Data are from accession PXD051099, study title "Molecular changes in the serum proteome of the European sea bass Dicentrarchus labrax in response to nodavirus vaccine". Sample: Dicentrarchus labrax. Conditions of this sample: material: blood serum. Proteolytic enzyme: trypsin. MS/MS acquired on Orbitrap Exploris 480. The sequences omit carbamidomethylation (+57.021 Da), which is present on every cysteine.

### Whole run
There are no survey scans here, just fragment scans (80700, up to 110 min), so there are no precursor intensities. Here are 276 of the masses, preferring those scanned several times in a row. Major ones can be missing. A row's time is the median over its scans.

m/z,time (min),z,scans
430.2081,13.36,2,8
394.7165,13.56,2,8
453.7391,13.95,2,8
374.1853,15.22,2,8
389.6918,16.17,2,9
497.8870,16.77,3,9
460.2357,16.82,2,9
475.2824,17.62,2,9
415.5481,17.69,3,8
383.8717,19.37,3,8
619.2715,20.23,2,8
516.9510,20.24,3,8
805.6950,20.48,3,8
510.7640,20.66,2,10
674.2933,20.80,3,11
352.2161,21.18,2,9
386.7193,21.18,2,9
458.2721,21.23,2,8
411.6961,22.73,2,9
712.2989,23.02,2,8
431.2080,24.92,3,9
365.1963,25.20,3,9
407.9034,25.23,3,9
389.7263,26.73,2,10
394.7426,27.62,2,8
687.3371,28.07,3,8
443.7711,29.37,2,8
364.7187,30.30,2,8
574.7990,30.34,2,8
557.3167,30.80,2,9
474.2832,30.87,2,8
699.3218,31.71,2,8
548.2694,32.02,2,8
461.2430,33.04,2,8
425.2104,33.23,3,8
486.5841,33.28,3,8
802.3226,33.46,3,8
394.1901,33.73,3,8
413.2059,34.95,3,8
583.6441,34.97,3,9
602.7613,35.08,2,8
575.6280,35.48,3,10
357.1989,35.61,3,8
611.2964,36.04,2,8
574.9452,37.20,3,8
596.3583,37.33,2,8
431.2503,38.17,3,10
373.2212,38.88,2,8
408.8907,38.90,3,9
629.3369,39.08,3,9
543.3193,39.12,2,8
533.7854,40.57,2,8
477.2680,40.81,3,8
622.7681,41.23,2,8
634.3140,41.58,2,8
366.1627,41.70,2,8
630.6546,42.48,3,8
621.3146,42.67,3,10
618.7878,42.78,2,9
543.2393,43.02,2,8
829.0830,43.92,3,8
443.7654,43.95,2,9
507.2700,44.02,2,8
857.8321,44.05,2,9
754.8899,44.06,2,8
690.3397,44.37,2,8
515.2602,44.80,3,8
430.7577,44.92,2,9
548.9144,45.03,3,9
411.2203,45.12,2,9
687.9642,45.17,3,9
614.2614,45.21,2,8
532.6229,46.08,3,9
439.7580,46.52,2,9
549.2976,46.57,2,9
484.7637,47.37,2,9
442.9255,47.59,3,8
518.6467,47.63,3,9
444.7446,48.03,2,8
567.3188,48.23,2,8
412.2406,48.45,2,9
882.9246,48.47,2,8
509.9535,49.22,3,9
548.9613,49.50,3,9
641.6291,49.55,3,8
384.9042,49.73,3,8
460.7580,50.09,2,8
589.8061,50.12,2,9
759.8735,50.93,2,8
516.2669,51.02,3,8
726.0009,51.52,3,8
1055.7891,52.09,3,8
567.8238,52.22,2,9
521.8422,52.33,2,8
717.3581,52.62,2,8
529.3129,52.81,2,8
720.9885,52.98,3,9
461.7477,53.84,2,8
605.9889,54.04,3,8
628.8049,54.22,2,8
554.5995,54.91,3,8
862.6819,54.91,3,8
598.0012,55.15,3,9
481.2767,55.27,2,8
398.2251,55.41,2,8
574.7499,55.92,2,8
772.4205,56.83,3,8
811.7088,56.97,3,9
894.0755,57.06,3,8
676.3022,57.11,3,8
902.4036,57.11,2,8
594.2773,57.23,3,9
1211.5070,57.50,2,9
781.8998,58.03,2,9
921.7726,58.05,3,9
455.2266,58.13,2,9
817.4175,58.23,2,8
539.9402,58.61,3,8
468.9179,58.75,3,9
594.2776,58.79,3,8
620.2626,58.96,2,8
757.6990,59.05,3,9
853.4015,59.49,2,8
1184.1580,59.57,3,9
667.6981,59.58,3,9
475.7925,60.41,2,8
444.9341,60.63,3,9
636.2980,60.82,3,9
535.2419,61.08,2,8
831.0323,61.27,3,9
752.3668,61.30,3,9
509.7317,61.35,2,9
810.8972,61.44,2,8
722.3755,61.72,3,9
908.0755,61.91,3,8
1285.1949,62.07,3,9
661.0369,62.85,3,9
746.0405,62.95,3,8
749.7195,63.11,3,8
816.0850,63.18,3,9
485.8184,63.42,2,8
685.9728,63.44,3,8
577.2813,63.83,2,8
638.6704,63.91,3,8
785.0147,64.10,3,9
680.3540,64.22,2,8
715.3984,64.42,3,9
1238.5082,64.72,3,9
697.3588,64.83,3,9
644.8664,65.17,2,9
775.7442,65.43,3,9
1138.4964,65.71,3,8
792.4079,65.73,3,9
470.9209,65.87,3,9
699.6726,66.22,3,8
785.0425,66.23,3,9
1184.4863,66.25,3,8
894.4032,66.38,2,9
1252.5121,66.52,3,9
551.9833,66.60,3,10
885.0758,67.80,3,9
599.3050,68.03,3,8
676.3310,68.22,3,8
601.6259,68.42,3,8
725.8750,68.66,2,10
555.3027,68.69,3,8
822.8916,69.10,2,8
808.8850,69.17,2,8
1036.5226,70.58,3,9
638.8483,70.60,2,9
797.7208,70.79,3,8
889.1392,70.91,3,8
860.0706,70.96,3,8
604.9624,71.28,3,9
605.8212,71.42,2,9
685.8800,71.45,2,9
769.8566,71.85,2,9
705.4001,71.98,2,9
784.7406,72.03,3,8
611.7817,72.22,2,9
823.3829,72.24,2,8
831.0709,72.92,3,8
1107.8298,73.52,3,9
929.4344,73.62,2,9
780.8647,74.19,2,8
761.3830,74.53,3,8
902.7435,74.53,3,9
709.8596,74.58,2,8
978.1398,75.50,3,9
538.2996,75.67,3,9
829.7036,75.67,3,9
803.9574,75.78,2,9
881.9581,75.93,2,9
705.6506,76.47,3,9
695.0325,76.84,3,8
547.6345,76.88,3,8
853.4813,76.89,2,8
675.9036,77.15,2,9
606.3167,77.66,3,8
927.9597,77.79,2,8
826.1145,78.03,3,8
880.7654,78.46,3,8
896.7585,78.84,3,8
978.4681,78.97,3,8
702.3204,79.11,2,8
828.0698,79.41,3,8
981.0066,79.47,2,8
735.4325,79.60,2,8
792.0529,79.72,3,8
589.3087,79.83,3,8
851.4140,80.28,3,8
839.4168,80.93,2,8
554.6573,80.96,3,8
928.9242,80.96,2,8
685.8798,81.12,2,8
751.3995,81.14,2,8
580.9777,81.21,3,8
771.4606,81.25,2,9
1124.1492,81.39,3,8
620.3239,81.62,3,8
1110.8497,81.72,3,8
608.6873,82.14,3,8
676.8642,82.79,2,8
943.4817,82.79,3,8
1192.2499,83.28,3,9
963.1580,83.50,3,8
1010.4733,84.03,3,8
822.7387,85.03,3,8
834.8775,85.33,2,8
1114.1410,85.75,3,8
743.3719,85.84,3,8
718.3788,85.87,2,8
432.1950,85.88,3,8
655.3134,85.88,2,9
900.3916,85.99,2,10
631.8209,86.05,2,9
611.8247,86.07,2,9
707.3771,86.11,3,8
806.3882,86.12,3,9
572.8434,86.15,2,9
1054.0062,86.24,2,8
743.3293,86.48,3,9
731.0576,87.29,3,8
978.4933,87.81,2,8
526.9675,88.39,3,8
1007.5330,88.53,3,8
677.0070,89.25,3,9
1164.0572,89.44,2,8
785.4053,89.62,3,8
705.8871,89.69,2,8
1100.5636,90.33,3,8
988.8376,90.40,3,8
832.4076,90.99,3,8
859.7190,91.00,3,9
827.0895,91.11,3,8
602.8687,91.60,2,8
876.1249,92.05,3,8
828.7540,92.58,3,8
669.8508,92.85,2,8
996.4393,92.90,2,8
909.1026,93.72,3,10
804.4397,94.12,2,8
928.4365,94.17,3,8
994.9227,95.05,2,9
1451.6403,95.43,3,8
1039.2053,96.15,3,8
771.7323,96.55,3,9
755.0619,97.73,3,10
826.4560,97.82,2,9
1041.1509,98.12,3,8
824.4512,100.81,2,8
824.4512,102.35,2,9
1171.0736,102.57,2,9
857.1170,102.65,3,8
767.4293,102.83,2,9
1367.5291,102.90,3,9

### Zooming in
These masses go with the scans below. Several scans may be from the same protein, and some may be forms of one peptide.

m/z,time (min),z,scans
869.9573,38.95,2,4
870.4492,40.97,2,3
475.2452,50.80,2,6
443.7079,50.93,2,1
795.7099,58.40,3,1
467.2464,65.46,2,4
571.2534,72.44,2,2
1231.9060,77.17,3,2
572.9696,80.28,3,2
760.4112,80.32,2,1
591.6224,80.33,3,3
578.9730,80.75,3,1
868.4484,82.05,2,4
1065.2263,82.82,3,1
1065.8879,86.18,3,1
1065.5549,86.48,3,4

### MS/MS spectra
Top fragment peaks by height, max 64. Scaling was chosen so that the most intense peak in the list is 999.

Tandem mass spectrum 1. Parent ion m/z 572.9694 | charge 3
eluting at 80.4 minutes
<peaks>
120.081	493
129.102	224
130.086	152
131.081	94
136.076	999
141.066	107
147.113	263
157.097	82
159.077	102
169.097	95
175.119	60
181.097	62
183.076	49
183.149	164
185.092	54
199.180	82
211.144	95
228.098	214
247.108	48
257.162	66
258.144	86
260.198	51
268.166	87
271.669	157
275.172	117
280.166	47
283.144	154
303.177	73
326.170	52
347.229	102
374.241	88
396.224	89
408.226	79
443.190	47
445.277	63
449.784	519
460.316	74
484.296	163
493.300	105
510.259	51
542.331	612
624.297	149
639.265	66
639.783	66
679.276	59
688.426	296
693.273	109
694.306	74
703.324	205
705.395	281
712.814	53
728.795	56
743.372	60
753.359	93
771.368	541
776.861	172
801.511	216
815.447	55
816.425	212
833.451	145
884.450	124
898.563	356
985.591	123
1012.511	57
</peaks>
Fragment ions:
* 147.113 = y1 +K
* 275.172 = y2 +Q
* 374.241 = y3 +V
* 445.277 = y4 +A
* 542.331 = y5 +P
* 271.669 = y5++
* 705.395 = y6 +Y
* 833.451 = y7 +Q
* 408.226 = b5
* 624.297 = b7 +TD
* 771.368 = b8 +F
* 884.450 = b9 +I
* 1012.511 = b10 +Q
* 129.102 = y1-H2O
* 130.086 = y1-NH3
* 257.162 = y2-H2O
* 258.144 = y2-NH3
* 816.425 = y7-NH3
* 753.359 = b8-H2O
* 743.372 = a8
* 141.066 = internal GT(-h2o)
* 169.097 = internal PA
* 181.097 = internal T(-h2o)P
* 183.149 = internal PL-CO
* 211.144 = internal PL
* 268.166 = internal PAV
* 396.224 = internal PAVQ
* 120.081 = Imm-F
* 136.076 = Imm-Y
Proposed peptide: GGT(-h2o)PLTDFIQYPAVQK
Match confidence: 40%
Other possibilities: GGTPLT(-h2o)DFIQYPAVQK, 25%; GGTPLTD(-h2o)FIQYPAVQK, 20%; another sequence or form, 15%
From: Ig-like domain-containing protein (A0A8C4IS96)

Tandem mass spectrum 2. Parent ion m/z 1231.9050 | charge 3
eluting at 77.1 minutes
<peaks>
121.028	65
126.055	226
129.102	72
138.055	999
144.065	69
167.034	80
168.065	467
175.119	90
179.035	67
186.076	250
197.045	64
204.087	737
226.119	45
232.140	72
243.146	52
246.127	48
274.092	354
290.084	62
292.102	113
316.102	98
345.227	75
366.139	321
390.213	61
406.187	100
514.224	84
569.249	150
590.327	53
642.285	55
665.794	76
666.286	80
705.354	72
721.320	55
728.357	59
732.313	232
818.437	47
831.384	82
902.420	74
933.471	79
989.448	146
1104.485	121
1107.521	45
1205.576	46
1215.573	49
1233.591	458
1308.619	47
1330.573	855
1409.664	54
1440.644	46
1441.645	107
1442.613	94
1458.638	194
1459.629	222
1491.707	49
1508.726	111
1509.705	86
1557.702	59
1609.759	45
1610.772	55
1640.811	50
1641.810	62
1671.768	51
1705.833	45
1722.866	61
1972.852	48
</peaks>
Fragment ions:
* 175.119 = y1 +R
* 406.187 = y3 +CA
* 569.249 = y4 +Y
* 732.313 = y5 +Y
* 831.384 = y6 +V
* 902.420 = y7 +A
* 989.448 = y8 +S
* 1104.485 = y9 +D
* 1330.573 = y11 +PE
* 665.794 = y11++
* 1458.638 = y12 +Q
* 1557.702 = y13 +V
* 1671.768 = y14 +N
* 243.146 = b2 +NK
* 390.213 = b3 +F
* 590.327 = b5 +SI
* 705.354 = b6 +D
* 818.437 = b7 +L
* 933.471 = b8 +D
* 1107.521 = b10 +SS
* 1308.619 = b12 +SN
* 1409.664 = b13 +T
* 1508.726 = b14 +V
* 1609.759 = b15 +T
* 1722.866 = b16 +L
* 1440.644 = y12-H2O
* 721.320 = y12-NH3++
* 226.119 = b2-NH3
* 1491.707 = b14-NH3
* 1705.833 = b16-NH3
* 1459.629 = y12 13C
* 1610.772 = b15 13C
Proposed peptide: NKFSIDLDSSSNTVTLN(deam)GQNVQPEDSAVYYCAR
Match confidence: 75%
Other possibilities: NKFSIDLDSSSNTVTLNGQN(deam)VQPEDSAVYYCAR, 5%; another sequence or form, 20%
From: Ig-like domain-containing protein (A0A8C4IS96), if the peptide is right

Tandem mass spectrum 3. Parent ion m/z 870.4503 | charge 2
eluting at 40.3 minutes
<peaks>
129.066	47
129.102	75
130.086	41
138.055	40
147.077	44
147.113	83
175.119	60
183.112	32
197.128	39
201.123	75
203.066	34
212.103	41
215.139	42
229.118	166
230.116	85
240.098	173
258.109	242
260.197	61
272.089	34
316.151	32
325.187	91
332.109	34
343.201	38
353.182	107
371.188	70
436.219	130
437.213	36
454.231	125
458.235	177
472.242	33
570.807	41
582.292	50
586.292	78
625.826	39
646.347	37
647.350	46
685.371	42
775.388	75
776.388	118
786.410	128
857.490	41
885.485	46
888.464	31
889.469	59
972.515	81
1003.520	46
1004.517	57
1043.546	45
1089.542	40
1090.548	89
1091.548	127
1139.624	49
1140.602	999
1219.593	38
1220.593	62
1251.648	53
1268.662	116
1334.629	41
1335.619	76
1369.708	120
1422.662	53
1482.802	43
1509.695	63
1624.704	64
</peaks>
Fragment ions:
* 175.119 = y1 +R
* 458.235 = y4 +PGQ(deam)
* 586.292 = y5 +Q
* 685.371 = y6 +V
* 786.410 = y7 +T
* 885.485 = y8 +V
* 972.515 = y9 +S
* 1043.546 = y10 +A
* 1140.602 = y11 +P
* 570.807 = y11++
* 1268.662 = y12 +Q
* 1369.708 = y13 +T
* 1482.802 = y14 +L
* 258.109 = b2 +EQ
* 371.188 = b3 +L
* 472.242 = b4 +T
* 1251.648 = y12-NH3
* 625.826 = y12-H2O++
* 240.098 = b2-H2O
* 353.182 = b3-H2O
* 454.231 = b4-H2O
* 582.292 = b5-H2O
* 230.116 = a2
* 343.201 = a3
* 183.112 = internal VT-H2O
* 197.128 = internal LT-H2O
* 201.123 = internal VT
* 215.139 = internal LT
* 325.187 = internal VQP
Proposed peptide: EQLTQPASVTVQPGQ(deam)R
Match confidence: 95%
From: Ig-like domain-containing protein (A0A8C4IS96)

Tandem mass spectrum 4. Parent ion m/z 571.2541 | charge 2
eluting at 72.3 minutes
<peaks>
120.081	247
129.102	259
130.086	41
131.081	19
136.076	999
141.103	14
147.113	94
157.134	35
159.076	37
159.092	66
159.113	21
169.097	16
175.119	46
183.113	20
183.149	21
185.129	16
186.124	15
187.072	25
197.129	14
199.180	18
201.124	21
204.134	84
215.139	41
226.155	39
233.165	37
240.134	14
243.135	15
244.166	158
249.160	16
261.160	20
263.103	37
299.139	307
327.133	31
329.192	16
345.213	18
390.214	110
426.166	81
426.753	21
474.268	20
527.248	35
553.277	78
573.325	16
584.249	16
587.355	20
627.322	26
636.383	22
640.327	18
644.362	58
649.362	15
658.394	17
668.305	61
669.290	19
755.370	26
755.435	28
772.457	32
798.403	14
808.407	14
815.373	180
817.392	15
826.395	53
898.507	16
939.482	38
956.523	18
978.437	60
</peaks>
Fragment ions:
* 147.113 = y1 +K
* 204.134 = y2 +G
* 390.214 = y3 +W
* 553.277 = y4 +Y
* 668.305 = y5 +D
* 815.373 = y6 +F
* 978.437 = y7 +Y
* 327.133 = b2 +YY
* 129.102 = y1-H2O
* 130.086 = y1-NH3
* 186.124 = y2-H2O
* 299.139 = a2
* 263.103 = internal FD
* 426.166 = internal YFD
* 120.081 = Imm-F
* 136.076 = Imm-Y
* 159.092 = Imm-W
Proposed peptide: YYFDYWGK
Match confidence: 99%
From: a variant or close relative of Ig-like domain-containing protein (A0A8C4IS96)

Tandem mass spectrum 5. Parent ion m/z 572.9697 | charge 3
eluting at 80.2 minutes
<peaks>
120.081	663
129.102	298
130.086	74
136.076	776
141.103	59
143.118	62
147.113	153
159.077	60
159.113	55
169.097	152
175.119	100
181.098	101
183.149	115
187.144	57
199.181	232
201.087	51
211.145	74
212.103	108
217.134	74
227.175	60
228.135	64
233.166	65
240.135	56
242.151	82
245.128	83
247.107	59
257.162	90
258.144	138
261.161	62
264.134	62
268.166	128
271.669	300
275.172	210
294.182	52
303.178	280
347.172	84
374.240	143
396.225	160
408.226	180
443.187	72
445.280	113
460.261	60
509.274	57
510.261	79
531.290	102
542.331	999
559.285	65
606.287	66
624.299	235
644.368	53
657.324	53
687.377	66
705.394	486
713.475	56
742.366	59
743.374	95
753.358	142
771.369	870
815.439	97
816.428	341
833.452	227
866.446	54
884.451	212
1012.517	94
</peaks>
Fragment ions:
* 147.113 = y1 +K
* 275.172 = y2 +Q
* 374.240 = y3 +V
* 445.280 = y4 +A
* 542.331 = y5 +P
* 271.669 = y5++
* 705.394 = y6 +Y
* 833.452 = y7 +Q
* 408.226 = b5
* 509.274 = b6 +T
* 624.299 = b7 +D
* 771.369 = b8 +F
* 884.451 = b9 +I
* 1012.517 = b10 +Q
* 129.102 = y1-H2O
* 130.086 = y1-NH3
* 257.162 = y2-H2O
* 258.144 = y2-NH3
* 816.428 = y7-NH3
* 606.287 = b7-H2O
* 753.358 = b8-H2O
* 866.446 = b9-H2O
* 743.374 = a8
* 141.103 = internal PA-CO
* 169.097 = internal PA
* 181.098 = internal T(-h2o)P
* 183.149 = internal PL-CO
* 211.145 = internal PL
* 228.135 = internal VQ
* 233.166 = internal FI-CO
* 242.151 = internal IQ
* 261.161 = internal FI
* 268.166 = internal PAV
* 294.182 = internal T(-h2o)PL
* 396.225 = internal PAVQ
* 687.377 = internal PLTDFI
* 120.081 = Imm-F
* 136.076 = Imm-Y
Proposed peptide: GGT(-h2o)PLTDFIQYPAVQK
Match confidence: 40%
Other possibilities: GGTPLT(-h2o)DFIQYPAVQK, 25%; GGTPLTD(-h2o)FIQYPAVQK, 20%; another sequence or form, 15%
From: Ig-like domain-containing protein (A0A8C4IS96)

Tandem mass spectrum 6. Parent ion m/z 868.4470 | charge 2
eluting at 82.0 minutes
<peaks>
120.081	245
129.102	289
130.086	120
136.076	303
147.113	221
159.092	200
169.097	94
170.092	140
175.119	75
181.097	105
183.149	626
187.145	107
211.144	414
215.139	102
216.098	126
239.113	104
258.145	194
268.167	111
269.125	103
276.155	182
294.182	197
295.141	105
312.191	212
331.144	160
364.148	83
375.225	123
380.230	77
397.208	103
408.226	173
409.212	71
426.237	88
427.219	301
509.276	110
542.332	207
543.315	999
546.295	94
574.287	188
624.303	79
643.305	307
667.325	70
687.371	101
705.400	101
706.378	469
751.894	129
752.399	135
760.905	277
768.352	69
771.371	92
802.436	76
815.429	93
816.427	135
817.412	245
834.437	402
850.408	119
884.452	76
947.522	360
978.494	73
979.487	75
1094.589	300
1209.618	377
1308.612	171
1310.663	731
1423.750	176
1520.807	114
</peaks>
Fragment ions:
* 147.113 = y1 +K
* 276.155 = y2 +Q(deam)
* 375.225 = y3 +V
* 543.315 = y5 +PA
* 706.378 = y6 +Y
* 834.437 = y7 +Q
* 947.522 = y8 +I
* 1094.589 = y9 +F
* 1209.618 = y10 +D
* 1310.663 = y11 +T
* 1423.750 = y12 +L
* 1520.807 = y13 +P
* 760.905 = y13++
* 216.098 = b3 +GGT
* 426.237 = b5 +PL
* 129.102 = y1-H2O
* 130.086 = y1-NH3
* 258.145 = y2-H2O
* 817.412 = y7-NH3
* 751.894 = y13-H2O++
* 295.141 = b4-H2O
* 408.226 = b5-H2O
* 509.276 = b6-H2O
* 624.303 = b7-H2O
* 771.371 = b8-H2O
* 884.452 = b9-H2O
* 169.097 = internal PA
* 183.149 = internal PL-CO
* 187.145 = internal LT-CO
* 211.144 = internal PL
* 215.139 = internal LT
* 268.167 = internal PAV
* 294.182 = internal TPL-H2O
* 312.191 = internal TPL
* 364.148 = internal TDF
* 397.208 = internal PAVQ(deam)
* 427.219 = internal PLTD
* 574.287 = internal PLTDF
* 687.371 = internal PLTDFI
* 120.081 = Imm-F
* 136.076 = Imm-Y
* 752.399 = y13-H2O++ 13C
Proposed peptide: GGTPLTDFIQYPAVQ(deam)K
Match confidence: 99%
From: Ig-like domain-containing protein (A0A8C4IS96)

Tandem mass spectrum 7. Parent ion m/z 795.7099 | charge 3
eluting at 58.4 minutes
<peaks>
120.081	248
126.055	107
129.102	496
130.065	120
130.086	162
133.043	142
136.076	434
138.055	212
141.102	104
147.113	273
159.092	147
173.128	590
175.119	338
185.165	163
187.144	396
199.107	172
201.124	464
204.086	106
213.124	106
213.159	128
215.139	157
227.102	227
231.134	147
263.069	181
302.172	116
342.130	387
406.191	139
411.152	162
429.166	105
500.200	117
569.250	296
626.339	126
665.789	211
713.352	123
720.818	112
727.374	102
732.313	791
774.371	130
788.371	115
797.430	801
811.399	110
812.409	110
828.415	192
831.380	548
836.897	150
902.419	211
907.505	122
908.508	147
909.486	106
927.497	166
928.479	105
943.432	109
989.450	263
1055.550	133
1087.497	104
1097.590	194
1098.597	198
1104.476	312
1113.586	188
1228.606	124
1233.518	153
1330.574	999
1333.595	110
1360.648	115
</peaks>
Fragment ions:
* 175.119 = y1 +R
* 406.191 = y3 +CA
* 569.250 = y4 +Y
* 732.313 = y5 +Y
* 831.380 = y6 +V
* 902.419 = y7 +A
* 989.450 = y8 +S
* 1104.476 = y9 +D
* 1233.518 = y10 +E
* 1330.574 = y11 +P
* 665.789 = y11++
* 201.124 = b2 +TV
* 302.172 = b3 +T
* 828.415 = b8
* 927.497 = b9 +V
* 1055.550 = b10 +Q
* 720.818 = y12-H2O++
* 811.399 = b8-NH3
* 909.486 = b9-H2O
* 173.128 = a2
* 187.144 = internal TL-CO
* 199.107 = internal PE-CO
* 215.139 = internal TL
* 227.102 = internal PE
* 342.130 = internal PED
* 500.200 = internal PEDSA
* 133.043 = Imm-C(cam)
* 136.076 = Imm-Y
* 812.409 = b8-NH3 13C
Proposed peptide: TVTLNGQNVQPEDSAVYYCAR
Match confidence: 99%
From: Ig-like domain-containing protein (A0A8C4IS96)

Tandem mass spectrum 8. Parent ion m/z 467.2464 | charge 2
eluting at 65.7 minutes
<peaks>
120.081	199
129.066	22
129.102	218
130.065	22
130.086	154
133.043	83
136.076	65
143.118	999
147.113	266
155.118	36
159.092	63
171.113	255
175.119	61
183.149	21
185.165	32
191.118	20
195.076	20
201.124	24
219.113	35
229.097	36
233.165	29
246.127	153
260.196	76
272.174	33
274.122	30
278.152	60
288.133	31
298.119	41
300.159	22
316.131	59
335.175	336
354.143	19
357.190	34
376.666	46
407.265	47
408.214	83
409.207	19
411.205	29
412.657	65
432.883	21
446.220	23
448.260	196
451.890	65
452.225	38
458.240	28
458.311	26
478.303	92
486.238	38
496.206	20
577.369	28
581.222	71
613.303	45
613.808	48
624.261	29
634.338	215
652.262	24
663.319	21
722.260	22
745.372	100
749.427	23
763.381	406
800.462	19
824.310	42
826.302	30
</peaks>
Fragment ions:
* 147.113 = y1 +K
* 278.152 = y2 +M
* 335.175 = y3 +G
* 448.260 = y4 +I
* 634.338 = y5 +W
* 763.381 = y6 +E
* 171.113 = b2 +GL
* 300.159 = b3 +E
* 486.238 = b4 +W
* 129.102 = y1-H2O
* 130.086 = y1-NH3
* 745.372 = y6-H2O
* 143.118 = a2
* 458.240 = precursor-H2O++
* 288.133 = internal EW-CO
* 298.119 = internal EW-H2O
* 316.131 = internal EW
* 357.190 = internal WIG
* 159.092 = Imm-W
Proposed peptide: GLEWIGMK
Match confidence: 99%
From: a variant or close relative of Ig-like domain-containing protein (A0A8C4IS96)

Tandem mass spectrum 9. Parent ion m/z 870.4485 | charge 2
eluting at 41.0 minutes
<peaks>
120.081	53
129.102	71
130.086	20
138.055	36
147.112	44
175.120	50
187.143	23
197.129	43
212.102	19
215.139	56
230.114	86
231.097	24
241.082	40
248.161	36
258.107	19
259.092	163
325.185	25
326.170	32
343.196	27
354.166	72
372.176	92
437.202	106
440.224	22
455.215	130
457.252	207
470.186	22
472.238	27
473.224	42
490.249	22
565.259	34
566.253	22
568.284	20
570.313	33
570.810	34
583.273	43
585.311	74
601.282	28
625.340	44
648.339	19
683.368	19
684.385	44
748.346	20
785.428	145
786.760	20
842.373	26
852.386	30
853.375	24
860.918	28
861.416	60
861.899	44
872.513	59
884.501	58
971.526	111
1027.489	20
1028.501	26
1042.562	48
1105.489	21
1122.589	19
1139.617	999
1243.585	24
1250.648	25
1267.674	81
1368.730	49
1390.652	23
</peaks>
Fragment ions:
* 175.120 = y1 +R
* 457.252 = y4 +PGQ
* 585.311 = y5 +Q
* 684.385 = y6 +V
* 785.428 = y7 +T
* 884.501 = y8 +V
* 971.526 = y9 +S
* 1042.562 = y10 +A
* 1139.617 = y11 +P
* 570.313 = y11++
* 1267.674 = y12 +Q
* 1368.730 = y13 +T
* 259.092 = b2 +EQ(deam)
* 372.176 = b3 +L
* 473.224 = b4 +T
* 601.282 = b5 +Q
* 440.224 = y4-NH3
* 568.284 = y5-NH3
* 1122.589 = y11-NH3
* 1250.648 = y12-NH3
* 625.340 = y12-H2O++
* 241.082 = b2-H2O
* 354.166 = b3-H2O
* 455.215 = b4-H2O
* 583.273 = b5-H2O
* 231.097 = a2
* 187.143 = internal LT-CO
* 197.129 = internal LT-H2O
* 212.102 = internal TQ-H2O
* 215.139 = internal LT
* 230.114 = internal TQ
* 325.185 = internal VQP
* 343.196 = internal LTQ
* 472.238 = internal Q(deam)LTQ
* 570.810 = y11++ 13C
Proposed peptide: EQ(deam)LTQPASVTVQPGQR
Match confidence: 98%
From: Ig-like domain-containing protein (A0A8C4IS96)

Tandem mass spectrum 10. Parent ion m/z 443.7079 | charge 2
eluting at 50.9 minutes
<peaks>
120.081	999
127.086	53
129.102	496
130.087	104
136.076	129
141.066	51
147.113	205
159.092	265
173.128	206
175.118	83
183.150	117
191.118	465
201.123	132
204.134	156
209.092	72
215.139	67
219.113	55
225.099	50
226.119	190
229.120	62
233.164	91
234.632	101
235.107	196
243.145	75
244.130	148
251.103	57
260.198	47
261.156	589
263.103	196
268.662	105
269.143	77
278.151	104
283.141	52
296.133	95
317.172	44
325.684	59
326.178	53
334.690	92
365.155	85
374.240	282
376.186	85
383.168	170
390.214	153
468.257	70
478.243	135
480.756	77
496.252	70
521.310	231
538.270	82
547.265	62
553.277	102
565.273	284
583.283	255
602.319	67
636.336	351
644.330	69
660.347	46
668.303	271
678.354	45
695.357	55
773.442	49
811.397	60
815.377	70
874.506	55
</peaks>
Fragment ions:
* 147.113 = y1 +K
* 204.134 = y2 +G
* 390.214 = y3 +W
* 553.277 = y4 +Y
* 668.303 = y5 +D
* 815.377 = y6 +F
* 219.113 = b2 +AF
* 129.102 = y1-H2O
* 130.087 = y1-NH3
* 191.118 = a2
* 120.081 = Imm-F
* 136.076 = Imm-Y
* 159.092 = Imm-W
Proposed peptide: AFDYWGK
Match confidence: 95%
From: Ig-like domain-containing protein (A0A8C4IS96)

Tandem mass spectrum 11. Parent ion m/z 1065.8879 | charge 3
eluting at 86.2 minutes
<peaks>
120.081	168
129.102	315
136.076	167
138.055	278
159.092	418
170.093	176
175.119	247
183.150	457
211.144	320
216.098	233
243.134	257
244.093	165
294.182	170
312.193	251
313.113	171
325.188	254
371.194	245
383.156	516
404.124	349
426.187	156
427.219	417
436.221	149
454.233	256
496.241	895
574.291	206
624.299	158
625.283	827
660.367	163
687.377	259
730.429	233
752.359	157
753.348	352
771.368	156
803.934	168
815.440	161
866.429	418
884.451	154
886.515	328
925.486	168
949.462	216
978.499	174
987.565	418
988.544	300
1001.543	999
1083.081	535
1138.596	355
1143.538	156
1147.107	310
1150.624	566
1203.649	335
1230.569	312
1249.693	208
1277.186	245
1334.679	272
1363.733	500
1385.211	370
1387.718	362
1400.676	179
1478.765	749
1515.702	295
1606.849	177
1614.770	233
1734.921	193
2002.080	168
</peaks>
Fragment ions:
* 175.119 = y1 +R
* 730.429 = y6
* 886.515 = y8 +GV
* 987.565 = y9 +T
* 1150.624 = y10 +Y
* 1249.693 = y11 +V
* 1363.733 = y12 +N
* 1478.765 = y13 +N(deam)
* 1606.849 = y14 +K
* 803.934 = y14++
* 1734.921 = y15 +Q
* 2002.080 = y18 +PAV
* 1001.543 = y18++
* 1083.081 = y19++ +Y
* 1147.107 = y20++ +Q
* 1203.649 = y21++ +I
* 1277.186 = y22++ +F
* 1334.679 = y23++ +D
* 1385.211 = y24++ +T
* 216.098 = b3 +GGT
* 1138.596 = y20-NH3++
* 624.299 = b7-H2O
* 771.368 = b8-H2O
* 884.451 = b9-H2O
* 183.150 = internal PL-CO
* 211.144 = internal PL
* 294.182 = internal TPL-H2O
* 312.193 = internal TPL
* 427.219 = internal PLTD
* 574.291 = internal PLTDF
* 687.377 = internal PLTDFI
* 120.081 = Imm-F
* 136.076 = Imm-Y
Proposed peptide: GGTPLTDFIQYPAVQKN(deam)NVYTGVSQIQVR isolated at M+1
Match confidence: 85%
Other possibilities: another sequence or form, 15%
From: Ig-like domain-containing protein (A0A8C4IS96)

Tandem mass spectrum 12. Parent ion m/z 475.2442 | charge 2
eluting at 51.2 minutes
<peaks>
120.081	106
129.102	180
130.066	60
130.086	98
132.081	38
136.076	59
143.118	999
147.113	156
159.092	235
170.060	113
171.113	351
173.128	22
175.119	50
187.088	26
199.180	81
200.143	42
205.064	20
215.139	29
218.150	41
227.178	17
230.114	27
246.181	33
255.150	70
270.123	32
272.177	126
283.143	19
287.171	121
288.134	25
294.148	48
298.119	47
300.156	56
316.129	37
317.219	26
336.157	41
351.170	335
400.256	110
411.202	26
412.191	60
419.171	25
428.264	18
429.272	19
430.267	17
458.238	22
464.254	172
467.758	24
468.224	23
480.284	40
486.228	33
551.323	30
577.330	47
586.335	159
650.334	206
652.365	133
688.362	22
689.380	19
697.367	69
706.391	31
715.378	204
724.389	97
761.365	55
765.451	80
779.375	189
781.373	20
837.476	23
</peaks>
Compared with scan 8, the neutral mass is about 16.00 Da heavier. The peaks in common include scan 8's b2, b3 and y1. Moved by the same mass: that scan's y2 to 294.148, y3 to 351.170, y4 to 464.254, y5 to 650.334, y6 to 779.375.
Fragment ions:
* 147.113 = y1 +K
* 294.148 = y2 +M(ox)
* 351.170 = y3 +G
* 464.254 = y4 +I
* 650.334 = y5 +W
* 779.375 = y6 +E
* 171.113 = b2 +GL
* 300.156 = b3 +E
* 129.102 = y1-H2O
* 130.086 = y1-NH3
* 287.171 = y3-CH4SO
* 400.256 = y4-CH4SO
* 586.335 = y5-CH4SO
* 715.378 = y6-CH4SO
* 761.365 = y6-H2O
* 468.224 = b4-H2O
* 143.118 = a2
* 205.064 = internal GM(ox)
* 288.134 = internal EW-CO
* 298.119 = internal EW-H2O
* 316.129 = internal EW
* 159.092 = Imm-W
Proposed peptide: GLEWIGM(ox)K
Match confidence: 99%
From: a variant or close relative of Ig-like domain-containing protein (A0A8C4IS96)

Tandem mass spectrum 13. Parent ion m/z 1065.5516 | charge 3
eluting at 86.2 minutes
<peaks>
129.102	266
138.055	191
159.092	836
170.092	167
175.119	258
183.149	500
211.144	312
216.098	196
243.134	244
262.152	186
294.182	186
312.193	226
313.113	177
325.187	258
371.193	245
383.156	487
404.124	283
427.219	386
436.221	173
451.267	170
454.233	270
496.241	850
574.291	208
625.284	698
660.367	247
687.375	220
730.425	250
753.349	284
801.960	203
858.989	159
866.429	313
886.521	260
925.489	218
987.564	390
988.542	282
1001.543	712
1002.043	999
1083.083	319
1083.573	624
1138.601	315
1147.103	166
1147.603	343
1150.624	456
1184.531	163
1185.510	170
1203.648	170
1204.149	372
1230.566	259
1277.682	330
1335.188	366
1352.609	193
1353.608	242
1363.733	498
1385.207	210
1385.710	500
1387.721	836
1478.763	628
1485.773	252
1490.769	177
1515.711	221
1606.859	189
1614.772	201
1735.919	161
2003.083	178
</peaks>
Fragment ions:
* 175.119 = y1 +R
* 730.425 = y6
* 886.521 = y8 +GV
* 987.564 = y9 +T
* 1150.624 = y10 +Y
* 1363.733 = y12 +NV
* 1478.763 = y13 +N(deam)
* 1606.859 = y14 +K
* 1001.543 = y18++
* 1083.083 = y19++ +Y
* 1147.103 = y20++ +Q
* 1203.648 = y21++ +I
* 1385.207 = y24++ +TDF
* 216.098 = b3 +GGT
* 1138.601 = y20-NH3++
* 294.182 = internal TPL-H2O
* 312.193 = internal TPL
* 427.219 = internal PLTD
* 574.291 = internal PLTDF
* 687.375 = internal PLTDFI
* 1002.043 = y18++ 13C
* 1147.603 = y20++ 13C
* 1204.149 = y21++ 13C
* 1385.710 = y24++ 13C
Proposed peptide: GGTPLTDFIQYPAVQKN(deam)NVYTGVSQIQVR
Match confidence: 95%
From: Ig-like domain-containing protein (A0A8C4IS96)

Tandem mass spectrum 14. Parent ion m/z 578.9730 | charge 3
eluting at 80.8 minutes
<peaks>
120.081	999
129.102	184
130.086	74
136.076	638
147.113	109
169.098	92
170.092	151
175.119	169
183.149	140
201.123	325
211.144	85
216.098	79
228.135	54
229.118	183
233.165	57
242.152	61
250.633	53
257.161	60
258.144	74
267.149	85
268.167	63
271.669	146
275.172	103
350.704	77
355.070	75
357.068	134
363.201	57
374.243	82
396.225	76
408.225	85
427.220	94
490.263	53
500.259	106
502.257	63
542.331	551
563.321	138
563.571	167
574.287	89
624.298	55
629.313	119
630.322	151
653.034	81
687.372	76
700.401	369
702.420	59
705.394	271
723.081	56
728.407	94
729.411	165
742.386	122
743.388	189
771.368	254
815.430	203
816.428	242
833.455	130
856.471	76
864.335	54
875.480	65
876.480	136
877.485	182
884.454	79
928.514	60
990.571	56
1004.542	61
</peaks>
Compared with scan 6, the neutral mass is about 0.98 Da lighter. Recurring here: that scan's b3 and y1. Shifted by that mass: that scan's y2 to 275.172, y3 to 374.243, y5 to 542.331, y6 to 705.394, y7 to 833.455.
Fragment ions:
* 147.113 = y1 +K
* 275.172 = y2 +Q
* 374.243 = y3 +V
* 542.331 = y5 +PA
* 271.669 = y5++
* 705.394 = y6 +Y
* 833.455 = y7 +Q
* 216.098 = b3 +GGT
* 129.102 = y1-H2O
* 130.086 = y1-NH3
* 257.161 = y2-H2O
* 258.144 = y2-NH3
* 816.428 = y7-NH3
* 408.225 = b5-H2O
* 624.298 = b7-H2O
* 771.368 = b8-H2O
* 884.454 = b9-H2O
* 169.098 = internal PA
* 183.149 = internal PL-CO
* 211.144 = internal PL
* 228.135 = internal VQ
* 242.152 = internal IQ
* 268.167 = internal PAV
* 396.225 = internal PAVQ
* 427.220 = internal PLTD
* 574.287 = internal PLTDF
* 687.372 = internal PLTDFI
* 120.081 = Imm-F
* 136.076 = Imm-Y
Proposed peptide: GGTPLTDFIQYPAVQK
Match confidence: 90%
From: Ig-like domain-containing protein (A0A8C4IS96)

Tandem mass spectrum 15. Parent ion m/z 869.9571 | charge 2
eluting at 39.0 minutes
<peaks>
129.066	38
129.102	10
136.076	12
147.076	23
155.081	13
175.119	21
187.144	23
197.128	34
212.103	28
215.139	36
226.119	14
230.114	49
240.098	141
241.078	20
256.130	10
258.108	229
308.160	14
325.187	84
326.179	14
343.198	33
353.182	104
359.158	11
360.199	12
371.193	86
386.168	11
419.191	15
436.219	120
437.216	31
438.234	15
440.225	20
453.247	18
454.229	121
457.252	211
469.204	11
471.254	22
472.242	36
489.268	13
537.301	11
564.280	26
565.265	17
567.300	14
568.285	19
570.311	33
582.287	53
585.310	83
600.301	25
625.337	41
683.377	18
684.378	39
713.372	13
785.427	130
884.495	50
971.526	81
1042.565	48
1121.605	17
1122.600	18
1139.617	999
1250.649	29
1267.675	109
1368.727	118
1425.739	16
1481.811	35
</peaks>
Relative to scan 9, the neutral mass is about 0.98 Da lighter. The peaks in common include that scan's y7, y8, y9, y10, y11, y11++, y12 and y13. Moved by the same mass: that scan's b2 to 258.108, b3 to 371.193, b4 to 472.242, b5 to 600.301.
Fragment ions:
* 175.119 = y1 +R
* 360.199 = y3 +GQ
* 457.252 = y4 +P
* 585.310 = y5 +Q
* 684.378 = y6 +V
* 785.427 = y7 +T
* 884.495 = y8 +V
* 971.526 = y9 +S
* 1042.565 = y10 +A
* 1139.617 = y11 +P
* 570.311 = y11++
* 1267.675 = y12 +Q
* 1368.727 = y13 +T
* 1481.811 = y14 +L
* 258.108 = b2 +EQ
* 371.193 = b3 +L
* 472.242 = b4 +T
* 600.301 = b5 +Q
* 440.225 = y4-NH3
* 568.285 = y5-NH3
* 1121.605 = y11-H2O
* 1122.600 = y11-NH3
* 1250.649 = y12-NH3
* 625.337 = y12-H2O++
* 240.098 = b2-H2O
* 353.182 = b3-H2O
* 454.229 = b4-H2O
* 582.287 = b5-H2O
* 230.114 = a2
* 343.198 = a3
* 155.081 = internal PG
* 187.144 = internal LT-CO
* 197.128 = internal LT-H2O
* 215.139 = internal LT
* 226.119 = internal QP
* 256.130 = internal PAS
* 325.187 = internal VQP
* 471.254 = internal QLTQ
Proposed peptide: EQLTQPASVTVQPGQR
Match confidence: 99%
From: Ig-like domain-containing protein (A0A8C4IS96)

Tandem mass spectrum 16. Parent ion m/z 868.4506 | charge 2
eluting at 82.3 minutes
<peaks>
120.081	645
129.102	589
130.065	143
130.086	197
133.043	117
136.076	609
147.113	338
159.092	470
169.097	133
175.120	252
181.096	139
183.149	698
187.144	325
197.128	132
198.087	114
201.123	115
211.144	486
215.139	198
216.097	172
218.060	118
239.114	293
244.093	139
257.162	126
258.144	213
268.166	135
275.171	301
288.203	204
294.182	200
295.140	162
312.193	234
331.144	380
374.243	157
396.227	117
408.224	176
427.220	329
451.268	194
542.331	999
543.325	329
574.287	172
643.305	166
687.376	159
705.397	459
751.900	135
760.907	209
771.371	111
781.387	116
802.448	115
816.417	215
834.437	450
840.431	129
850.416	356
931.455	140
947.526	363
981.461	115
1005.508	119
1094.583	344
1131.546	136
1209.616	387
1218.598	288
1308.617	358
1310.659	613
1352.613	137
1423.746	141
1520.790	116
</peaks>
Same precursor as scan 6 and at about the same time. A modification may sit on another residue here, which would move the fragments between the two sites. Recurring here: that scan's y7, y8, y9, y10, y11, y12, y13 and y13++.
Fragment ions:
* 147.113 = y1 +K
* 275.171 = y2 +Q
* 374.243 = y3 +V
* 542.331 = y5 +PA
* 705.397 = y6 +Y
* 834.437 = y7 +Q(deam)
* 947.526 = y8 +I
* 1094.583 = y9 +F
* 1209.616 = y10 +D
* 1310.659 = y11 +T
* 1423.746 = y12 +L
* 1520.790 = y13 +P
* 760.907 = y13++
* 216.097 = b3 +GGT
* 129.102 = y1-H2O
* 130.086 = y1-NH3
* 257.162 = y2-H2O
* 258.144 = y2-NH3
* 751.900 = y13-H2O++
* 198.087 = b3-H2O
* 295.140 = b4-H2O
* 408.224 = b5-H2O
* 771.371 = b8-H2O
* 169.097 = internal PA
* 183.149 = internal PL-CO
* 187.144 = internal LT-CO
* 197.128 = internal LT-H2O
* 211.144 = internal PL
* 215.139 = internal LT
* 268.166 = internal PAV
* 294.182 = internal TPL-H2O
* 312.193 = internal TPL
* 396.227 = internal PAVQ
* 427.220 = internal PLTD
* 574.287 = internal PLTDF
* 687.376 = internal PLTDFI
* 120.081 = Imm-F
* 136.076 = Imm-Y
Proposed peptide: GGTPLTDFIQ(deam)YPAVQK
Match confidence: 99%
From: Ig-like domain-containing protein (A0A8C4IS96)

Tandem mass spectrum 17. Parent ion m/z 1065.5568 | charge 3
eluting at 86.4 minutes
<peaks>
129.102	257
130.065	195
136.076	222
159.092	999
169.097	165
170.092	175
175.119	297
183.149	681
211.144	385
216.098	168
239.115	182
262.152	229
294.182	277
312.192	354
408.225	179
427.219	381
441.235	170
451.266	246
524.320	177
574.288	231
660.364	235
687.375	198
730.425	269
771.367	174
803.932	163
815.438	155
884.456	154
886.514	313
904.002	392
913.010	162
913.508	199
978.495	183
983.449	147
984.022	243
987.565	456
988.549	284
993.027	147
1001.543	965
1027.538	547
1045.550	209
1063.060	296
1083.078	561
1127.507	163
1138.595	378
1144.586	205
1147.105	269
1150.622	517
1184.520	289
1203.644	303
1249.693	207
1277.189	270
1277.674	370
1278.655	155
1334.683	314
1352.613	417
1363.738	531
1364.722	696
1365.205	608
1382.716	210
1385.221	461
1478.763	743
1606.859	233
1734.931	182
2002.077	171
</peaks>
The same precursor as scan 13 and at about the same time. Shared peaks include that scan's y12, y13, y14, y18++, y19++, y20++, y21++ and y24++.
Fragment ions:
* 175.119 = y1 +R
* 730.425 = y6
* 886.514 = y8 +GV
* 987.565 = y9 +T
* 1150.622 = y10 +Y
* 1249.693 = y11 +V
* 1363.738 = y12 +N
* 1478.763 = y13 +N(deam)
* 1606.859 = y14 +K
* 803.932 = y14++
* 1734.931 = y15 +Q
* 2002.077 = y18 +PAV
* 1001.543 = y18++
* 1083.078 = y19++ +Y
* 1147.105 = y20++ +Q
* 1203.644 = y21++ +I
* 1277.189 = y22++ +F
* 1334.683 = y23++ +D
* 1385.221 = y24++ +T
* 1027.538 = y27+++ +TPL
* 216.098 = b3 +GGT
* 993.027 = y18-NH3++
* 1138.595 = y20-NH3++
* 408.225 = b5-H2O
* 771.367 = b8-H2O
* 884.456 = b9-H2O
* 169.097 = internal PA
* 183.149 = internal PL-CO
* 211.144 = internal PL
* 294.182 = internal TPL-H2O
* 312.192 = internal TPL
* 427.219 = internal PLTD
* 524.320 = internal PAVQK
* 574.288 = internal PLTDF
* 687.375 = internal PLTDFI
* 136.076 = Imm-Y
Proposed peptide: GGTPLTDFIQYPAVQKN(deam)NVYTGVSQIQVR
Match confidence: 55%
Other possibilities: GGTPLTDFIQYPAVQKNN(deam)VYTGVSQIQVR, 45%
From: Ig-like domain-containing protein (A0A8C4IS96)

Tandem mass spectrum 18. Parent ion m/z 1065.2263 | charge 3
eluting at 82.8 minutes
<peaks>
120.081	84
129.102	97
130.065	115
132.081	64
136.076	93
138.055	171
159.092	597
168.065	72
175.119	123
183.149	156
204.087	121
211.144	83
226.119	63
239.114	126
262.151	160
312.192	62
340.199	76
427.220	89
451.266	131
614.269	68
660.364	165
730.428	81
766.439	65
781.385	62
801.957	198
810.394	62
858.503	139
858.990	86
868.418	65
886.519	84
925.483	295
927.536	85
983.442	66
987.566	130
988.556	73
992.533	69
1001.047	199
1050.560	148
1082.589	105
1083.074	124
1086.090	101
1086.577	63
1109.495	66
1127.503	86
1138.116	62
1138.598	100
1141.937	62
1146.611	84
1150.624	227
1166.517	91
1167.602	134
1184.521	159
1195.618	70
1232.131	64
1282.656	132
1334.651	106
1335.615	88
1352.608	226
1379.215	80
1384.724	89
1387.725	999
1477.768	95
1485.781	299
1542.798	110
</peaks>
Against scan 13, the neutral mass is about 0.98 Da lighter. Recurring here: scan 13's y1, y6, y8, y9 and y10. Shifted by that mass, divided by the ion's charge: that scan's y13 to 1477.768, y18++ to 1001.047, y19++ to 1082.589, y20++ to 1146.611, y24++ to 1384.724.
Fragment ions:
* 175.119 = y1 +R
* 730.428 = y6
* 886.519 = y8 +GV
* 987.566 = y9 +T
* 1150.624 = y10 +Y
* 1477.768 = y13 +NNV
* 1001.047 = y18++
* 1082.589 = y19++ +Y
* 1146.611 = y20++ +Q
* 1384.724 = y24++
* 992.533 = y18-NH3++
* 1138.116 = y20-NH3++
* 1387.725 = b26-H2O++
* 312.192 = internal TPL
* 427.220 = internal PLTD
* 120.081 = Imm-F
* 136.076 = Imm-Y
Proposed peptide: GGTPLTDFIQYPAVQKNNVYTGVSQIQVR
Match confidence: 90%
From: Ig-like domain-containing protein (A0A8C4IS96)

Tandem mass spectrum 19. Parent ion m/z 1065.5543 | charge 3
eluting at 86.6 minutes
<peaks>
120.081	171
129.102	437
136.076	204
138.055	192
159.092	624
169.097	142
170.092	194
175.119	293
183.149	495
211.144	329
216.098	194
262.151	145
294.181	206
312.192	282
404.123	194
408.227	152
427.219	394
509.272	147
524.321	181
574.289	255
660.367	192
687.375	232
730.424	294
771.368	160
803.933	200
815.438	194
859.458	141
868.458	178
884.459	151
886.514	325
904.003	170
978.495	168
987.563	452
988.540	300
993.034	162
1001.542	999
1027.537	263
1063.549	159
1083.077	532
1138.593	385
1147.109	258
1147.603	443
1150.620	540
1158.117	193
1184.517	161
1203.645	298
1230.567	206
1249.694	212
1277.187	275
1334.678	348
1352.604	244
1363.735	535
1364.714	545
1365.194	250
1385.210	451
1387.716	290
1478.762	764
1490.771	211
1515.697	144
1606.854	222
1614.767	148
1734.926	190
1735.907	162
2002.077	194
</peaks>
The same precursor as scan 13 and at about the same time. Shared peaks include that scan's y12, y13, y14, y18++, y19++, y20++, y21++ and y24++.
Fragment ions:
* 175.119 = y1 +R
* 730.424 = y6
* 886.514 = y8 +GV
* 987.563 = y9 +T
* 1150.620 = y10 +Y
* 1249.694 = y11 +V
* 1363.735 = y12 +N
* 1478.762 = y13 +N(deam)
* 1606.854 = y14 +K
* 803.933 = y14++
* 1734.926 = y15 +Q
* 2002.077 = y18 +PAV
* 1001.542 = y18++
* 1083.077 = y19++ +Y
* 1147.109 = y20++ +Q
* 1203.645 = y21++ +I
* 1277.187 = y22++ +F
* 1334.678 = y23++ +D
* 1385.210 = y24++ +T
* 1027.537 = y27+++ +TPL
* 216.098 = b3 +GGT
* 859.458 = y15-NH3++
* 993.034 = y18-NH3++
* 1138.593 = y20-NH3++
* 408.227 = b5-H2O
* 509.272 = b6-H2O
* 771.368 = b8-H2O
* 884.459 = b9-H2O
* 169.097 = internal PA
* 183.149 = internal PL-CO
* 211.144 = internal PL
* 294.181 = internal TPL-H2O
* 312.192 = internal TPL
* 427.219 = internal PLTD
* 524.321 = internal PAVQK
* 574.289 = internal PLTDF
* 687.375 = internal PLTDFI
* 120.081 = Imm-F
* 136.076 = Imm-Y
* 1147.603 = y20++ 13C
Proposed peptide: GGTPLTDFIQYPAVQKN(deam)NVYTGVSQIQVR
Match confidence: 65%
Other possibilities: GGTPLTDFIQYPAVQKNN(deam)VYTGVSQIQVR, 35%
From: Ig-like domain-containing protein (A0A8C4IS96)

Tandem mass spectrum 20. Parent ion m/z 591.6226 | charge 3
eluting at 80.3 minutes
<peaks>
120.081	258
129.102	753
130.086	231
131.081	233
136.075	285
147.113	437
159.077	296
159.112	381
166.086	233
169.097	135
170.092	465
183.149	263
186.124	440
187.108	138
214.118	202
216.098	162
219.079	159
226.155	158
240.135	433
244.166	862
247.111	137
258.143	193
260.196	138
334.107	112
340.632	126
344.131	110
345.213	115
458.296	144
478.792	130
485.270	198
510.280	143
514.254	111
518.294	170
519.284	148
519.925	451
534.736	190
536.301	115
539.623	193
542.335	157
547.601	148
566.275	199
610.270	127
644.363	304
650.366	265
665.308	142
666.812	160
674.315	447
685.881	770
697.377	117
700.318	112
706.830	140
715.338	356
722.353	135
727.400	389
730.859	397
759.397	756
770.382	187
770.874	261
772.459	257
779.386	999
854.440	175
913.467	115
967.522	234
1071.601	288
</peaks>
Fragment ions:
* 147.113 = y1 +K
* 542.335 = y5
* 674.315 = y11++
* 730.859 = y12++ +L
* 779.386 = y13++ +P
* 519.925 = y13+++
* 216.098 = b3 +GGT
* 129.102 = y1-H2O
* 130.086 = y1-NH3
* 258.143 = y2-NH3
* 665.308 = y11-H2O++
* 722.353 = y12-NH3++
* 770.382 = y13-H2O++
* 770.874 = y13-NH3++
* 120.081 = Imm-F
* 136.075 = Imm-Y
Proposed peptide: GGTPLTDFIQYPAVQK with a calcium ion in place of two protons (+37.947 Da) (unlocalised)
Match confidence: 40%
Other possibilities: another sequence or form, 60%
From: Ig-like domain-containing protein (A0A8C4IS96), if the peptide is right

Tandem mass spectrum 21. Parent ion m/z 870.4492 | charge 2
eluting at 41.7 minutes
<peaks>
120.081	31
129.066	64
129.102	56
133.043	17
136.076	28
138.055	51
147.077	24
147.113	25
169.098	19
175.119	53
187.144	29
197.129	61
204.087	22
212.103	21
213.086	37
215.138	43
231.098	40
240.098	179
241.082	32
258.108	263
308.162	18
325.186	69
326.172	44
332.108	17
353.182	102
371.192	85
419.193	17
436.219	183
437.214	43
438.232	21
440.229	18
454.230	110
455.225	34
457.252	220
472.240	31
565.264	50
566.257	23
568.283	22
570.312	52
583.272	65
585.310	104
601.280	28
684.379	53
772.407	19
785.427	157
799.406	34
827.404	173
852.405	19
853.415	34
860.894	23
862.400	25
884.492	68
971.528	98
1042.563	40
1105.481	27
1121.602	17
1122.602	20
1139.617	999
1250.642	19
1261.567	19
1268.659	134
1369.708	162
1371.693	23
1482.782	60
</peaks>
The same precursor as scan 9. A modification may sit on another residue here, which would move the fragments between the two sites. Recurring here: scan 9's y5, y6, y7, y8, y9, y10, y11 and y11++.
Fragment ions:
* 175.119 = y1 +R
* 457.252 = y4 +PGQ
* 585.310 = y5 +Q
* 684.379 = y6 +V
* 785.427 = y7 +T
* 884.492 = y8 +V
* 971.528 = y9 +S
* 1042.563 = y10 +A
* 1139.617 = y11 +P
* 570.312 = y11++
* 1268.659 = y12 +Q(deam)
* 1369.708 = y13 +T
* 1482.782 = y14 +L
* 258.108 = b2 +EQ
* 371.192 = b3 +L
* 472.240 = b4 +T
* 601.280 = b5 +Q(deam)
* 440.229 = y4-NH3
* 568.283 = y5-NH3
* 1121.602 = y11-H2O
* 1250.642 = y12-H2O
* 240.098 = b2-H2O
* 241.082 = b2-NH3
* 353.182 = b3-H2O
* 454.230 = b4-H2O
* 583.272 = b5-H2O
* 169.098 = internal PA
* 187.144 = internal LT-CO
* 197.129 = internal LT-H2O
* 213.086 = internal TQ(deam)-H2O
* 215.138 = internal LT
* 231.098 = internal TQ(deam)
* 325.186 = internal VQP
* 1122.602 = y11-H2O 13C
Proposed peptide: EQLTQ(deam)PASVTVQPGQR
Match confidence: 99%
From: Ig-like domain-containing protein (A0A8C4IS96)

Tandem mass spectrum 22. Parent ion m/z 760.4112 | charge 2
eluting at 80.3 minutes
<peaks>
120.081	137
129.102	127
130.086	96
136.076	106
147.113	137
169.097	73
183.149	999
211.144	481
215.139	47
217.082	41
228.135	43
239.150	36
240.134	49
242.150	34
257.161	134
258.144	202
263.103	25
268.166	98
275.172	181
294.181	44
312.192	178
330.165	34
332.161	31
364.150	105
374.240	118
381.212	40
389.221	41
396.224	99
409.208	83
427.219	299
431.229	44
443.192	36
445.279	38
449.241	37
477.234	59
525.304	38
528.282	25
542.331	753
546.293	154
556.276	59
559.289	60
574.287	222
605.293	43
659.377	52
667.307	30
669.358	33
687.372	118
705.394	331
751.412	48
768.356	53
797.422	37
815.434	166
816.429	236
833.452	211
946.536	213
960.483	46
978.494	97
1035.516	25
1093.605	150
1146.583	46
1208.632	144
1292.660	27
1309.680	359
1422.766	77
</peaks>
Relative to scan 14, the neutral mass is about 215.09 Da lighter. Recurring here: scan 14's y1, y2, y3, y5, y6 and y7.
Fragment ions:
* 147.113 = y1 +K
* 275.172 = y2 +Q
* 374.240 = y3 +V
* 445.279 = y4 +A
* 542.331 = y5 +P
* 705.394 = y6 +Y
* 833.452 = y7 +Q
* 946.536 = y8 +I
* 1093.605 = y9 +F
* 1208.632 = y10 +D
* 1309.680 = y11 +T
* 1422.766 = y12 +L
* 211.144 = b2 +PL
* 312.192 = b3 +T
* 427.219 = b4 +D
* 574.287 = b5 +F
* 687.372 = b6 +I
* 815.434 = b7 +Q
* 978.494 = b8 +Y
* 1146.583 = b10 +PA
* 129.102 = y1-H2O
* 130.086 = y1-NH3
* 257.161 = y2-H2O
* 258.144 = y2-NH3
* 525.304 = y5-NH3
* 816.429 = y7-NH3
* 1292.660 = y11-NH3
* 294.181 = b3-H2O
* 409.208 = b4-H2O
* 556.276 = b5-H2O
* 669.358 = b6-H2O
* 797.422 = b7-H2O
* 960.483 = b8-H2O
* 183.149 = a2
* 546.293 = a5
* 659.377 = a6
* 751.412 = precursor-H2O++
* 169.097 = internal PA
* 215.139 = internal LT
* 217.082 = internal TD
* 228.135 = internal VQ
* 242.150 = internal IQ
* 263.103 = internal DF
* 268.166 = internal PAV
* 330.165 = internal LTD
* 332.161 = internal YPA
* 364.150 = internal TDF
* 389.221 = internal FIQ
* 396.224 = internal PAVQ
* 431.229 = internal YPAV
* 477.234 = internal LTDF
* 120.081 = Imm-F
* 136.076 = Imm-Y
Proposed peptide: PLTDFIQYPAVQK
Match confidence: 99%
From: Ig-like domain-containing protein (A0A8C4IS96)

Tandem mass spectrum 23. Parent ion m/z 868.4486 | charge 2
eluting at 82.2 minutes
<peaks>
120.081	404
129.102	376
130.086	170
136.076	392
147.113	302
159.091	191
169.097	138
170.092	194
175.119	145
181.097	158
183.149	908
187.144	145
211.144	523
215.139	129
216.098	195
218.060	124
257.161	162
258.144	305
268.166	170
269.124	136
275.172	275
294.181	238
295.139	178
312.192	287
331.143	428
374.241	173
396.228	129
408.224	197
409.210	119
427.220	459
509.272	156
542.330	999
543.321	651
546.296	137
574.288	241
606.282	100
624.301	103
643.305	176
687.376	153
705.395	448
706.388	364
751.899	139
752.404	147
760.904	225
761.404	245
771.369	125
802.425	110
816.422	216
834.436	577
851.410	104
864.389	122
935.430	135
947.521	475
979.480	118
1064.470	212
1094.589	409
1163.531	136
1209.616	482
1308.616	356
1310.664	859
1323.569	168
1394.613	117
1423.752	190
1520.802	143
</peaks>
Same precursor as scan 6 and at about the same time. A modification may sit on another residue here, which would move the fragments between the two sites. Shared peaks include that scan's y7, y8, y9, y10, y11, y12, y13 and y13++.
Fragment ions:
* 147.113 = y1 +K
* 275.172 = y2 +Q
* 374.241 = y3 +V
* 542.330 = y5 +PA
* 705.395 = y6 +Y
* 834.436 = y7 +Q(deam)
* 947.521 = y8 +I
* 1094.589 = y9 +F
* 1209.616 = y10 +D
* 1310.664 = y11 +T
* 1423.752 = y12 +L
* 1520.802 = y13 +P
* 760.904 = y13++
* 216.098 = b3 +GGT
* 129.102 = y1-H2O
* 130.086 = y1-NH3
* 257.161 = y2-H2O
* 258.144 = y2-NH3
* 751.899 = y13-H2O++
* 802.425 = y14-H2O++
* 295.139 = b4-H2O
* 408.224 = b5-H2O
* 509.272 = b6-H2O
* 624.301 = b7-H2O
* 771.369 = b8-H2O
* 169.097 = internal PA
* 183.149 = internal PL-CO
* 187.144 = internal LT-CO
* 211.144 = internal PL
* 215.139 = internal LT
* 268.166 = internal PAV
* 294.181 = internal TPL-H2O
* 312.192 = internal TPL
* 427.220 = internal PLTD
* 574.288 = internal PLTDF
* 687.376 = internal PLTDFI
* 120.081 = Imm-F
* 136.076 = Imm-Y
* 752.404 = y13-H2O++ 13C
* 761.404 = y13++ 13C
Proposed peptide: GGTPLTDFIQ(deam)YPAVQK
Match confidence: 99%
From: Ig-like domain-containing protein (A0A8C4IS96)

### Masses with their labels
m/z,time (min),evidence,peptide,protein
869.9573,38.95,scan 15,EQLTQPASVTVQPGQR,Ig-like domain-containing protein (A0A8C4IS96)
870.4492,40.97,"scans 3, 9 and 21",EQLTQ(deam)PASVTVQPGQR,Ig-like domain-containing protein (A0A8C4IS96)
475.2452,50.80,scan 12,GLEWIGM(ox)K,a variant or close relative of Ig-like domain-containing protein (A0A8C4IS96)
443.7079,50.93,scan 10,AFDYWGK,Ig-like domain-containing protein (A0A8C4IS96)
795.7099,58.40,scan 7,TVTLNGQNVQPEDSAVYYCAR,Ig-like domain-containing protein (A0A8C4IS96)
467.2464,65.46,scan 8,GLEWIGMK,a variant or close relative of Ig-like domain-containing protein (A0A8C4IS96)
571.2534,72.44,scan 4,YYFDYWGK,a variant or close relative of Ig-like domain-containing protein (A0A8C4IS96)
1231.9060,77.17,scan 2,NKFSIDLDSSSNTVTLN(deam)GQNVQPEDSAVYYCAR (uncertain),"Ig-like domain-containing protein (A0A8C4IS96), if the peptide is right"
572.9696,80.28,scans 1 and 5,GGT(-h2o)PLTDFIQYPAVQK (site uncertain),Ig-like domain-containing protein (A0A8C4IS96)
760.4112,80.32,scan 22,PLTDFIQYPAVQK,Ig-like domain-containing protein (A0A8C4IS96)
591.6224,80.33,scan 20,"GGTPLTDFIQYPAVQK plus a calcium ion in place of two protons (+37.947 Da), site not determined (only a guess)","Ig-like domain-containing protein (A0A8C4IS96), if the peptide is right"
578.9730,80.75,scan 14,GGTPLTDFIQYPAVQK,Ig-like domain-containing protein (A0A8C4IS96)
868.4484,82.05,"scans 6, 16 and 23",GGTPLTDFIQ(deam)YPAVQK,Ig-like domain-containing protein (A0A8C4IS96)
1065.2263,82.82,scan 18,GGTPLTDFIQYPAVQKNNVYTGVSQIQVR,Ig-like domain-containing protein (A0A8C4IS96)
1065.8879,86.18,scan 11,GGTPLTDFIQYPAVQKN(deam)NVYTGVSQIQVR isolated at M+1,Ig-like domain-containing protein (A0A8C4IS96)
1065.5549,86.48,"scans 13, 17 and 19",GGTPLTDFIQYPAVQKN(deam)NVYTGVSQIQVR,Ig-like domain-containing protein (A0A8C4IS96)

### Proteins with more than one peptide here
- Scans 1, 3, 4, 5, 6, 7, 8, 9, 10, 11, 12, 13, 14, 15, 16, 17, 18, 19, 21, 22 and 23: 8 peptides of Ig-like domain-containing protein (A0A8C4IS96) or of its close relatives. Scans 2 and 20 may belong here too.